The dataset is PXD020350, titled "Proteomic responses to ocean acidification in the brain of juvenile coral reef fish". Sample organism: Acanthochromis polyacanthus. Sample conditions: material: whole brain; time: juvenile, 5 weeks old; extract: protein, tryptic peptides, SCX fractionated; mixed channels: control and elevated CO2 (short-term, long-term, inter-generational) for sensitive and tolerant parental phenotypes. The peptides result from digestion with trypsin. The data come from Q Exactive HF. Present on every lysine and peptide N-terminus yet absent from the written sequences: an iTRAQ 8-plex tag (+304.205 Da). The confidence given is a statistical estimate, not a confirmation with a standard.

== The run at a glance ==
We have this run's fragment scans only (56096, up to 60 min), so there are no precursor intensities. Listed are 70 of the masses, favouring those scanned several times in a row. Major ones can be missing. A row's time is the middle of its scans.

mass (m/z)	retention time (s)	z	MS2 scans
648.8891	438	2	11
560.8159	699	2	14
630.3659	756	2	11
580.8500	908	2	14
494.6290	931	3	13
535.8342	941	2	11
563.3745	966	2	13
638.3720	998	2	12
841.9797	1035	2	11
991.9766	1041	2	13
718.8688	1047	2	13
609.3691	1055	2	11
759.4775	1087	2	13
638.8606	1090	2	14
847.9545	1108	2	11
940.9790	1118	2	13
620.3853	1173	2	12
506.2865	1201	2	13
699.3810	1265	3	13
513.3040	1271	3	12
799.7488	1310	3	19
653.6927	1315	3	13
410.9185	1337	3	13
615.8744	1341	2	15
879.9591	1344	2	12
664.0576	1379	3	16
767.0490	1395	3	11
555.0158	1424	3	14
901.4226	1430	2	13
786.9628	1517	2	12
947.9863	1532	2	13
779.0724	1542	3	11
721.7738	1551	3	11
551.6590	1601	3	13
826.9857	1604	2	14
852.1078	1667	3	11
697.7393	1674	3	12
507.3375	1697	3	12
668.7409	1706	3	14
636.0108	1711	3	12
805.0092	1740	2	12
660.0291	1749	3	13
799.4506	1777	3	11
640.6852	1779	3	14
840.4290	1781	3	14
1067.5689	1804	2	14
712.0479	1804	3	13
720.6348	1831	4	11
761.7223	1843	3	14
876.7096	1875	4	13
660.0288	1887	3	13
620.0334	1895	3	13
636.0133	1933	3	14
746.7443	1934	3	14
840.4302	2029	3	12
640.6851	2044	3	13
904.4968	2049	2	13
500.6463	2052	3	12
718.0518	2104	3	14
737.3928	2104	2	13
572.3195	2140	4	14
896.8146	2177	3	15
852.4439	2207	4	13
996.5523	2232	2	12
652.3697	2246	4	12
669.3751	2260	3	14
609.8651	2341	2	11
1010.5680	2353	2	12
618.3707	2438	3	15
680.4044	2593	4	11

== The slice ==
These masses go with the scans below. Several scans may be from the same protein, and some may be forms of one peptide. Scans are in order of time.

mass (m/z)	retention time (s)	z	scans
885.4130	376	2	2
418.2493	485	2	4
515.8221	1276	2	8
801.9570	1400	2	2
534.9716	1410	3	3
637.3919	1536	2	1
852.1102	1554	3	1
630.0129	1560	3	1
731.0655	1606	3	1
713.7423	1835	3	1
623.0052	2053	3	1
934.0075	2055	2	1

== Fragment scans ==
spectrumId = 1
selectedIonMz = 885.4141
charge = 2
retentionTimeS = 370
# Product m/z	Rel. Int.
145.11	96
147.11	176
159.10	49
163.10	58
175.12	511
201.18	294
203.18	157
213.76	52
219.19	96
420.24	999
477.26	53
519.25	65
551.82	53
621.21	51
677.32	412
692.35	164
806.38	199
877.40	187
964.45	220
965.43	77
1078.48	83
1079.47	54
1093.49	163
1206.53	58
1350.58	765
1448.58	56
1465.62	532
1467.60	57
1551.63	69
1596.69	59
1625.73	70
Top candidate: DGSQNSAEGTGSAER
Certainty: secure
Source protein: Oxidation resistance protein 1 (A0A3Q1HSE4)
Peak identities: b(1) at 420.24; y(14) at 1350.58; y(1) at 175.12; y(7) at 677.32; b(7) at 964.45; b(5) at 806.38; y(9) at 877.40; b(4) at 692.35; b(8) at 1093.49; y(11) at 1078.48; y(5) at 519.25; y(12) at 1206.53; b(2) at 477.26

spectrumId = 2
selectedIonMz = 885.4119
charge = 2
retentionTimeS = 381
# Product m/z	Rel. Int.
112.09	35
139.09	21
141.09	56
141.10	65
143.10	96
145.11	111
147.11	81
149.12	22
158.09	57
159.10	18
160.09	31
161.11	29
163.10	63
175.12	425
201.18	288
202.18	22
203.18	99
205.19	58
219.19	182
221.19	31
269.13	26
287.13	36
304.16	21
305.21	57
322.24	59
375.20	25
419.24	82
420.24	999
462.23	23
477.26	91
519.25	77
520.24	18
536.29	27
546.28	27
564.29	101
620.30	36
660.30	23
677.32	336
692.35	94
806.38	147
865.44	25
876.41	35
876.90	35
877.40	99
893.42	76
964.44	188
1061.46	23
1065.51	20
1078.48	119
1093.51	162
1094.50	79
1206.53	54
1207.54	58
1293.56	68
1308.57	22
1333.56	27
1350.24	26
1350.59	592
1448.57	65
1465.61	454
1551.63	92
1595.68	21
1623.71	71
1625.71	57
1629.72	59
Same precursor as scan 1 and at about the same time. The peaks in common include scan 1's b(8), y(1), y(5), y(7), y(9), y(11), y(12) and y(14).
Top candidate: DGSQNSAEGTGSAER
Certainty: secure
Source protein: Oxidation resistance protein 1 (A0A3Q1HSE4)
Peak identities: b(1) at 420.24; y(14) at 1350.59; y(1) at 175.12; y(7) at 677.32; b(7) at 964.44; b(8) at 1093.51; b(5) at 806.38; y(11) at 1078.48; b(3) at 564.29; y(9) at 877.40; b(4) at 692.35; b(2) at 477.26; y(5) at 519.25; b(6) at 893.42; y(13) at 1293.56; y(12) iso1 at 1207.54; y(1)-NH3 at 158.09; intact tag at 305.21; y(12) at 1206.53; y(6) at 620.30; y(2)-NH3 at 287.13; precursor-H2O++ at 876.41; precursor-NH3++ at 876.90; imm(R-NH3) at 112.09; b(3)-H2O at 546.28; a(3) at 536.29; y(14)-NH3 at 1333.56; y(3) at 375.20; y(7)-NH3 at 660.30; y(11)-NH3 at 1061.46; y(4) at 462.23; b(14) at 1595.68; y(2) at 304.16; a(8) at 1065.51

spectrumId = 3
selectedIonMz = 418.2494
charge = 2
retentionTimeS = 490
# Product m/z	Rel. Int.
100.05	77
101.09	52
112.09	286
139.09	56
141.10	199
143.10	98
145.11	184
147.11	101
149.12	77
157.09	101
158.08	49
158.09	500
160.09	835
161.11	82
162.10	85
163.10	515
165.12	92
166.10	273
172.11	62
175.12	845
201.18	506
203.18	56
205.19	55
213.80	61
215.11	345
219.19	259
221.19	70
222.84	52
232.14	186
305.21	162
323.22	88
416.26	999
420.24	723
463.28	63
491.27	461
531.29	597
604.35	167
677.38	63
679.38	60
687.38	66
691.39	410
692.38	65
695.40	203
Top candidate: no peptide assigned

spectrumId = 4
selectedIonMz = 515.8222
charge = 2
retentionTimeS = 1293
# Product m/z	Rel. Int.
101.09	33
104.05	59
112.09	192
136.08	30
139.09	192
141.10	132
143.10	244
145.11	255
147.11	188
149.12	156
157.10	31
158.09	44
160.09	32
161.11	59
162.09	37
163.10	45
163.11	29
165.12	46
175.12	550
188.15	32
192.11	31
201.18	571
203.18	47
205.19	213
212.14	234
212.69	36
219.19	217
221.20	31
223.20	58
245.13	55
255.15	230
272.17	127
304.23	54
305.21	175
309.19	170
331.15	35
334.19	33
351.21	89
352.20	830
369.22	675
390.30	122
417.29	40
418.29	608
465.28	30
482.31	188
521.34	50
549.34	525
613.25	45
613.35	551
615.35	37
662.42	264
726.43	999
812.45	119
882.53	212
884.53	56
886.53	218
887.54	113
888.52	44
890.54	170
Top candidate: no peptide assigned

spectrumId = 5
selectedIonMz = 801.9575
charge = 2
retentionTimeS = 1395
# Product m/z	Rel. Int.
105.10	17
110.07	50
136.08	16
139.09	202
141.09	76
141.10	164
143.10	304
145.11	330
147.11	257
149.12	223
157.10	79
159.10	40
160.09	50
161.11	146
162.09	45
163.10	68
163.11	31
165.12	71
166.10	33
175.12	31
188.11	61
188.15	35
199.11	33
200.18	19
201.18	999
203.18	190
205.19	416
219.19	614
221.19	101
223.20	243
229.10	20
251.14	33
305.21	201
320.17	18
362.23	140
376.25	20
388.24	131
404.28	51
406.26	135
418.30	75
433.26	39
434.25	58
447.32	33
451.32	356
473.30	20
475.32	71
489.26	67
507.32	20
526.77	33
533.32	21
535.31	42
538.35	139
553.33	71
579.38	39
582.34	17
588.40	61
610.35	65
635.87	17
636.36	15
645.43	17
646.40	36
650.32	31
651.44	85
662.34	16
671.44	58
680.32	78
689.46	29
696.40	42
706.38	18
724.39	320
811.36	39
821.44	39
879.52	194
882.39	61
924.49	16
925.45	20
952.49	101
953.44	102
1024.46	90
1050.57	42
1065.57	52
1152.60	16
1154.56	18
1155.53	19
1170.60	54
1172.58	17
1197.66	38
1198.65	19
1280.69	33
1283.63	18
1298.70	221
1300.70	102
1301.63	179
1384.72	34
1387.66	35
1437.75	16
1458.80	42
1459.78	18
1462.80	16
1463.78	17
Top candidate: TFGNPMLSK
Certainty: secure
Source protein: Oxidation resistance protein 1 (A0A3Q1HSE4)
Peak identities: y(1) at 451.32; b(4) at 724.39; intact tag at 305.21; y(5) at 879.52; y(2) at 538.35; b(1) at 406.26; b(6) at 952.49; y(3) at 651.44; b(2) at 553.33; b(3) at 610.35; b(7) at 1065.57; b(2)-H2O at 535.31; y(7) at 1050.57; a(4) at 696.40; b(5) at 821.44; y(8) at 1197.66; b(4)-H2O at 706.38; b(8) at 1152.60; a(6) at 924.49

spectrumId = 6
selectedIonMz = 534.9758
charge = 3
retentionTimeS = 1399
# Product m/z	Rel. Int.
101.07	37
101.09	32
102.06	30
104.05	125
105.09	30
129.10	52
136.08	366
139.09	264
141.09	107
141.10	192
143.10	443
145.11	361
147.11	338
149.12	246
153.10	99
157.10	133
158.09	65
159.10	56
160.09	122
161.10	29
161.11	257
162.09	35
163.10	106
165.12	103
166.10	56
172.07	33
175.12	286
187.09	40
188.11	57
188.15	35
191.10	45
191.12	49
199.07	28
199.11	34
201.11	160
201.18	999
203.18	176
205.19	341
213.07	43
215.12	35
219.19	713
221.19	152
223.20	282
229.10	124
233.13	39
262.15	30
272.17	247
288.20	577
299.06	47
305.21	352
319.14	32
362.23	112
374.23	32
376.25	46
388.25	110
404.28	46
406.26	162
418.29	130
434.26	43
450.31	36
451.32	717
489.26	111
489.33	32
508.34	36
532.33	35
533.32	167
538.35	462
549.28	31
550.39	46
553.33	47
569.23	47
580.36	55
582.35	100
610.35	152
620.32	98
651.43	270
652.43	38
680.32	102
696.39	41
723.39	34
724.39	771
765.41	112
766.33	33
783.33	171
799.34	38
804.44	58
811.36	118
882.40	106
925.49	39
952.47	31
Same neutral mass as scan 5, in a different charge state and at about the same time. Recurring here: scan 5's b(1), b(2), b(3), b(4), y(1), y(2) and y(3).
Top candidate: TFGNPMLSK
Certainty: secure
Source protein: Oxidation resistance protein 1 (A0A3Q1HSE4)
Peak identities: b(4) at 724.39; y(1) at 451.32; y(2) at 538.35; intact tag at 305.21; y(3) at 651.43; b(1) at 406.26; b(3) at 610.35; imm(M) at 104.05; a(3) at 582.35; b(2) at 553.33; a(4) at 696.39; internal FGN at 319.14

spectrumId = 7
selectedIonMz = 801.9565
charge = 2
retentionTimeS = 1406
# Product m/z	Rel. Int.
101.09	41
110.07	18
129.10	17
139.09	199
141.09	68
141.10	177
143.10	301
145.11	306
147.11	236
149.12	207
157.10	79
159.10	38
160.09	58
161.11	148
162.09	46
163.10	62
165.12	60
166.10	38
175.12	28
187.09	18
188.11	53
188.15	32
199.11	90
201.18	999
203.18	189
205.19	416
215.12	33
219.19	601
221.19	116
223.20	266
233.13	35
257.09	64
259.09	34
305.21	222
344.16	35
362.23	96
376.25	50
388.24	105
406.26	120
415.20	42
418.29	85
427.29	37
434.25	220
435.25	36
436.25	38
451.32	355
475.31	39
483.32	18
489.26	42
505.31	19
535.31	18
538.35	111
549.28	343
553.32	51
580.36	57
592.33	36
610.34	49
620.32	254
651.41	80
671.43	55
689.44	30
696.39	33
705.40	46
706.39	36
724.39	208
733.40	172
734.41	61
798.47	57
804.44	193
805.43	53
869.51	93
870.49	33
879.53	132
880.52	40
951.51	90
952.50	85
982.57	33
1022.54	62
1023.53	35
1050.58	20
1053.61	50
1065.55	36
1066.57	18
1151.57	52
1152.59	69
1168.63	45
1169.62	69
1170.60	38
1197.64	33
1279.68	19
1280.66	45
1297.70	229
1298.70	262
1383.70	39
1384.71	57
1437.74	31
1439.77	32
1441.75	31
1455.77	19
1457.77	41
The same precursor as scan 5 and at about the same time. The peaks in common include that scan's b(4), b(6), b(7), b(8), y(1), y(2), y(5) and y(7).
Top candidate: TFGNPMLSK
Certainty: probable
Source protein: Oxidation resistance protein 1 (A0A3Q1HSE4)
Peak identities: y(1) at 451.32; intact tag at 305.21; b(4) at 724.39; y(5) at 879.53; b(1) at 406.26; y(2) at 538.35; b(6) at 952.50; b(8) at 1152.59; b(2) at 553.32; b(3) at 610.34; b(7) at 1065.55; b(4)-H2O at 706.39; b(3)-H2O at 592.33; a(4) at 696.39; y(8) at 1197.64; y(7) at 1050.58; b(2)-H2O at 535.31
Probable co-eluting peptide: EDAIAFAEK, charge 2, m/z 801.45; its peaks: b(2) at 549.28; b(3) at 620.32; b(4) at 733.40; b(5) at 804.44; b(6) at 951.51; y(6) at 982.57; b(7) at 1022.54; b(8) at 1151.57

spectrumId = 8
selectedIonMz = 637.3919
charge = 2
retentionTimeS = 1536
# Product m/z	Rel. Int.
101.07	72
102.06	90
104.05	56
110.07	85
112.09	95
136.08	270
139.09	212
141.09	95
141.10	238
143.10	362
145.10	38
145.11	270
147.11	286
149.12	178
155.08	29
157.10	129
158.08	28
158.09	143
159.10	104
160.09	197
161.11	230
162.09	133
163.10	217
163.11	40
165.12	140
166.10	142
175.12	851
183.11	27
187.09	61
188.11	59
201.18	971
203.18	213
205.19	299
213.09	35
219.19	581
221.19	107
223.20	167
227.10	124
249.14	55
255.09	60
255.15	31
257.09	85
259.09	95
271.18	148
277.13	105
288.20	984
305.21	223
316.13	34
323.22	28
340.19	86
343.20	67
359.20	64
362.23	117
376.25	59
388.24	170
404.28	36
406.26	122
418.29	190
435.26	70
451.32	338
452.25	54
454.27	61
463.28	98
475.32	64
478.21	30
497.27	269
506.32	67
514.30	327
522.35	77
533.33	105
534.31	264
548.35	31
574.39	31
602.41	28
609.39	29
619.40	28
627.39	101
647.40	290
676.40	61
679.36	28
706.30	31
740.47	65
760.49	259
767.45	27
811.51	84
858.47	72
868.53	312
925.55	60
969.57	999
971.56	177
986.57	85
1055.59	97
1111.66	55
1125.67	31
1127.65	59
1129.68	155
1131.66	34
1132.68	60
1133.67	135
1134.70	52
Top candidate: TGAIIPELR
Certainty: secure
Source protein: 5'-nucleotidase domain containing 3 (A0A3Q1HPE4)
Peak identities: y(2) at 288.20; y(1) at 175.12; y(4) at 514.30; y(8) at 868.53; b(4) at 647.40; y(4)-NH3 at 497.27; b(3) at 534.31; b(5) at 760.49; intact tag at 305.21; y(2)-NH3 at 271.18; y(1)-NH3 at 158.09; b(1) at 406.26; y(6)-NH3++ at 362.23; y(5) at 627.39; b(2) at 463.28; imm(R-NH3) at 112.09; imm(E) at 102.06; internal IPE at 340.19; b(7) at 986.57; y(7) at 811.51; a(3) at 506.32; y(6) at 740.47; y(4)-NH3++ at 249.14

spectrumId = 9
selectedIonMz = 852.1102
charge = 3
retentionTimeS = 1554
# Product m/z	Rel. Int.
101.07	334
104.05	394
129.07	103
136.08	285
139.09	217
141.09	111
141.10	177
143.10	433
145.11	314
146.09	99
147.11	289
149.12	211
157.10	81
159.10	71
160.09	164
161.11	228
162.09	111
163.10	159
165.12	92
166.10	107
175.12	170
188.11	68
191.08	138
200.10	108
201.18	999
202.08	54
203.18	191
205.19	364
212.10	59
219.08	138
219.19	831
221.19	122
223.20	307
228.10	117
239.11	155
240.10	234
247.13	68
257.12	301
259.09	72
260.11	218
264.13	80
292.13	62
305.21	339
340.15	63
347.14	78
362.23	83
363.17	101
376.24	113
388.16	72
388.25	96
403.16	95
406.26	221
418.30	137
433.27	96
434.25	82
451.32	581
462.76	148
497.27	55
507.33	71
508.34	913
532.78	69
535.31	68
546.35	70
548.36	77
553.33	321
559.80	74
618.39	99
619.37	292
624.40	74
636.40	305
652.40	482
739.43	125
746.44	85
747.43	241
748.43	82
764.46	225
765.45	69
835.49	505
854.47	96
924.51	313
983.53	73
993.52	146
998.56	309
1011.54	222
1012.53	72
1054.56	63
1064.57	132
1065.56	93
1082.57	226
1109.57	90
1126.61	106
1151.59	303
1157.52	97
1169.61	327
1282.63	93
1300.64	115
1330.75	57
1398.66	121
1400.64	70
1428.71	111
Top candidate: TFVSNASASMQQYAQQGK
Certainty: secure
Source protein: Oxidation resistance protein 1 (A0A3Q1HSE4)
Peak identities: y(2) at 508.34; y(1) at 451.32; y(5) at 835.49; b(3) at 652.40; imm(M) at 104.05; intact tag at 305.21; imm(Q) at 101.07; b(9) at 1169.61; b(2) at 553.33; b(6) at 924.51; y(6) at 998.56; y(3) at 636.40; b(9)-H2O at 1151.59; internal QQ at 257.12; y(3)-NH3 at 619.37; imm(Y) at 136.08; y(4)-NH3 at 747.43; b(8) at 1082.57; y(4) at 764.46; b(7) at 1011.54; b(1) at 406.26; internal MQ at 260.11; b(7)-H2O at 993.52; internal SM-CO at 191.08; internal SM at 219.08; b(8)-H2O at 1064.57; b(4) at 739.43; b(10) at 1300.64; b(11) at 1428.71; internal AQ at 200.10; y(7) at 1126.61; internal QYA at 363.17; y(3)-H2O at 618.39; b(8)-NH3 at 1065.56; b(10)-H2O at 1282.63; internal QY-CO at 264.13; internal SMQ at 347.14; a(3) at 624.40; internal MQQ at 388.16; b(2)-H2O at 535.31; internal QY at 292.13; internal SN at 202.08

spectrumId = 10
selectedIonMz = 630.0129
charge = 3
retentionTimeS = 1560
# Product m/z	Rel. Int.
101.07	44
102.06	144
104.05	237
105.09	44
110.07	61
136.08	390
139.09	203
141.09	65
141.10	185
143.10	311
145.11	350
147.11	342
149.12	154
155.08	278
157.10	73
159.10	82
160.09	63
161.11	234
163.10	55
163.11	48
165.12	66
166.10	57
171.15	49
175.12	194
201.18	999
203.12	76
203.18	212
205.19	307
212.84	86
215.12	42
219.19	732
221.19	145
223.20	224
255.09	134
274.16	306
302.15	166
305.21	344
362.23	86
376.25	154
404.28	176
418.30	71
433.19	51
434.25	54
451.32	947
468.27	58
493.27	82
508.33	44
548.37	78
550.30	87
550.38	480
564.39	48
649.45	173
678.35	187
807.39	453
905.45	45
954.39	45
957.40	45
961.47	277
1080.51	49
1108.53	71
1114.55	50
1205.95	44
Top candidate: GMGQEPGFMVVK
Certainty: secure
Source protein: Oxidation resistance protein 1 (A0A3Q1HSE4)
Peak identities: y(1) at 451.32; y(2) at 550.38; b(5) at 807.39; intact tag at 305.21; b(7) at 961.47; imm(M) at 104.05; b(4) at 678.35; y(3) at 649.45; internal PGF at 302.15; imm(E) at 102.06; b(3) at 550.30; b(1) at 362.23; b(2) at 493.27; b(8) at 1108.53; imm(Q) at 101.07

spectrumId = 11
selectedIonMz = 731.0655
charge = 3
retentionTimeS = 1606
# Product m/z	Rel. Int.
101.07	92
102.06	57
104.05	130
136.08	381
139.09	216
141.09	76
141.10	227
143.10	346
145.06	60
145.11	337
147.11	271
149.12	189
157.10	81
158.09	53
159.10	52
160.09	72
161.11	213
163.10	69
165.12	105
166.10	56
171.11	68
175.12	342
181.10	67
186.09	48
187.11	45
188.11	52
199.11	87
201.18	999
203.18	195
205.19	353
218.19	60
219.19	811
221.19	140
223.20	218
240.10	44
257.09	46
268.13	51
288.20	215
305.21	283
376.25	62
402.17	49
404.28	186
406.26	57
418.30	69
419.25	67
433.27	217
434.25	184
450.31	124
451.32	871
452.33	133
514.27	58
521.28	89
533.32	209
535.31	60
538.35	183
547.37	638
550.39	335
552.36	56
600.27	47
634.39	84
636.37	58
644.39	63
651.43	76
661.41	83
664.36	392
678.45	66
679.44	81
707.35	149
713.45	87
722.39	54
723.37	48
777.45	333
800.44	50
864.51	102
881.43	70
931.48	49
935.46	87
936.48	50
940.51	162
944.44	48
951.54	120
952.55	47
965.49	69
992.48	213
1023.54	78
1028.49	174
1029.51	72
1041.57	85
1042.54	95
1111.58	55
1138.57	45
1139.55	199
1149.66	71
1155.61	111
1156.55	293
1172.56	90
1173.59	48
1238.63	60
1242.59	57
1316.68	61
Top candidate: none found
Seems to contain ions of: VEMIYTPTSGEQVK, charge 3, m/z 730.73; its peaks: y(1) at 451.32; b(2) at 533.32; y(2) at 550.39; b(3) at 664.36; y(3) at 678.45; b(4) at 777.45; y(5) at 864.51; b(5) at 940.51; y(6) at 951.54

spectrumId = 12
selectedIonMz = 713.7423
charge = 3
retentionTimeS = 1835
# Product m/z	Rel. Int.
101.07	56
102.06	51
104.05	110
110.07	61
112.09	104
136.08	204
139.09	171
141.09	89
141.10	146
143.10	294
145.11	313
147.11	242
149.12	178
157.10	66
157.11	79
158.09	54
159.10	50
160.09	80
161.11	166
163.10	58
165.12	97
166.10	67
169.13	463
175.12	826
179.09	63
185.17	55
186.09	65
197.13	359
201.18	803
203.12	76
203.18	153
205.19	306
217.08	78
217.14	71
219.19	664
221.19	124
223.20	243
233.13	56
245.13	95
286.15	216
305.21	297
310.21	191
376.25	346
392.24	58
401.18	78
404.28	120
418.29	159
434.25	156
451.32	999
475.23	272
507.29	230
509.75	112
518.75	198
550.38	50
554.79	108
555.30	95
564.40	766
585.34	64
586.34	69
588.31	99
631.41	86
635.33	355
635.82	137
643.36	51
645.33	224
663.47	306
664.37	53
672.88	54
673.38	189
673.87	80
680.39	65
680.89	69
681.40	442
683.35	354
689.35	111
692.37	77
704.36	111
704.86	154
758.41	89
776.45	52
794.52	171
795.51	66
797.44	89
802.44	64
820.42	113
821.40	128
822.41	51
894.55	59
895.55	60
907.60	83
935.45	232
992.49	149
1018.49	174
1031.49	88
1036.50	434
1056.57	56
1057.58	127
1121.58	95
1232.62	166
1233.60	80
Top candidate: AMQGQDTPVLMVIK
Certainty: secure
Source protein: Oxidation resistance protein 1 (A0A3Q1HSE4)
Peak identities: y(1) at 451.32; y(2) at 564.40; b(7) at 1036.50; b(1) at 376.25; y(3) at 663.47; intact tag at 305.21; b(6) at 935.45; b(2) at 507.29; internal PVL at 310.21; b(7)-H2O at 1018.49; y(4) at 794.52; b(9) at 1232.62; b(5) at 820.42; imm(M) at 104.05; y(5) at 907.60; b(4) at 692.37; imm(Q) at 101.07

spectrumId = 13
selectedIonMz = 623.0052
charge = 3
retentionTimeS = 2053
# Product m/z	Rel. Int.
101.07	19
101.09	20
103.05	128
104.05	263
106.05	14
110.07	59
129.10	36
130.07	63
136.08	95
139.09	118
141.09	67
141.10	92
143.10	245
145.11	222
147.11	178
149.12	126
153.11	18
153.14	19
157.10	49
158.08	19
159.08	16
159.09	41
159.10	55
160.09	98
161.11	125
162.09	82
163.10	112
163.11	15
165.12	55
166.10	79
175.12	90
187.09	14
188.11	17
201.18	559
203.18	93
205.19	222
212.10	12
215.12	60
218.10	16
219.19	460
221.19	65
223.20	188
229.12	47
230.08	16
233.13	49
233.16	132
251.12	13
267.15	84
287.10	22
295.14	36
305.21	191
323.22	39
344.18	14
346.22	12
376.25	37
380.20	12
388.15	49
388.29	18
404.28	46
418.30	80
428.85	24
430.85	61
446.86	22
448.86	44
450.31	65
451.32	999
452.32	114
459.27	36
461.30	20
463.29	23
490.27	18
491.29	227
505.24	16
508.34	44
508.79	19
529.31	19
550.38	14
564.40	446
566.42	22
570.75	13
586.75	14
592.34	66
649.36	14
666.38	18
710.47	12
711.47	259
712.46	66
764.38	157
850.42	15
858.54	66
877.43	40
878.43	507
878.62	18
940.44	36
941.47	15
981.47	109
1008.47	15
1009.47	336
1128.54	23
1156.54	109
Top candidate: WTGDNMFFIK
Certainty: secure
Source protein: Oxidation resistance protein 1 (A0A3Q1HSE4)
Peak identities: y(1) at 451.32; b(5) at 878.43; y(2) at 564.40; b(6) at 1009.47; imm(M) at 104.05; y(3) at 711.47; b(1) at 491.29; intact tag at 305.21; b(4) at 764.38; b(7) at 1156.54; a(6) at 981.47; b(2) at 592.34; y(4) at 858.54; internal TGDN at 388.15; imm(W) at 159.09; a(1) at 463.29; a(7) at 1128.54; internal GDN at 287.10; b(3) at 649.36

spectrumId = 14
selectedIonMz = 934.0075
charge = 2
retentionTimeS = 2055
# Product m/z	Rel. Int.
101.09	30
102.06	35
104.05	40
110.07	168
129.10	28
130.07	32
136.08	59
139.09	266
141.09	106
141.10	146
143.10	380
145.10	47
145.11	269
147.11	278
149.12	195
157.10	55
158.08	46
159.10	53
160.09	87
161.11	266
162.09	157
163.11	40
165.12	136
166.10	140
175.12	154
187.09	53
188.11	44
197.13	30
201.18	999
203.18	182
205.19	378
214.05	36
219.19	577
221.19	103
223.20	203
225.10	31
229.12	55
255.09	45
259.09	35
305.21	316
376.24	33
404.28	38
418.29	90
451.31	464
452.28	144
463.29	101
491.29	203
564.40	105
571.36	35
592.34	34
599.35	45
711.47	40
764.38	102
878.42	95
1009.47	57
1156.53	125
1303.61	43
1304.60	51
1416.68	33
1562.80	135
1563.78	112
Same neutral mass as scan 13, in a different charge state and at about the same time. Recurring here: that scan's b(2), b(4), b(5), b(6), b(7), y(1), y(2) and y(3).
Top candidate: WTGDNMFFIK
Certainty: secure
Source protein: Oxidation resistance protein 1 (A0A3Q1HSE4)
Peak identities: y(1) at 451.31; intact tag at 305.21; b(1) at 491.29; b(7) at 1156.53; y(2) at 564.40; b(4) at 764.38; a(1) at 463.29; b(5) at 878.42; b(6) at 1009.47; b(8) at 1303.61; y(3) at 711.47; imm(M) at 104.05; b(2) at 592.34; b(9) at 1416.68

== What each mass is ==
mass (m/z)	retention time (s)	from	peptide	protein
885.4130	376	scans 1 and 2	DGSQNSAEGTGSAER	Oxidation resistance protein 1 (A0A3Q1HSE4)
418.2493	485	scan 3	no label	-
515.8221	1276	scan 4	no label	-
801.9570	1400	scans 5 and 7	TFGNPMLSK	Oxidation resistance protein 1 (A0A3Q1HSE4)
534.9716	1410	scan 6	TFGNPMLSK	Oxidation resistance protein 1 (A0A3Q1HSE4)
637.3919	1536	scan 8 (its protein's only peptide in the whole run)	TGAIIPELR	5'-nucleotidase domain containing 3 (A0A3Q1HPE4) (rests on one peptide)
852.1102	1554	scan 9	TFVSNASASMQQYAQQGK	Oxidation resistance protein 1 (A0A3Q1HSE4)
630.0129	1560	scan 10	GMGQEPGFMVVK	Oxidation resistance protein 1 (A0A3Q1HSE4)
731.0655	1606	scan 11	no label	-
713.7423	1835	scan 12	AMQGQDTPVLMVIK	Oxidation resistance protein 1 (A0A3Q1HSE4)
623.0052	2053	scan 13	WTGDNMFFIK	Oxidation resistance protein 1 (A0A3Q1HSE4)
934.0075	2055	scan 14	WTGDNMFFIK	Oxidation resistance protein 1 (A0A3Q1HSE4)

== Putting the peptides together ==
- Scans 1, 2, 5, 6, 7, 9, 10, 12, 13 and 14: 6 peptides of Oxidation resistance protein 1 (A0A3Q1HSE4). These scans cover residues 482-496, 516-533, 567-578, 702-715, 756-765 and 798-806 of its 821 residues.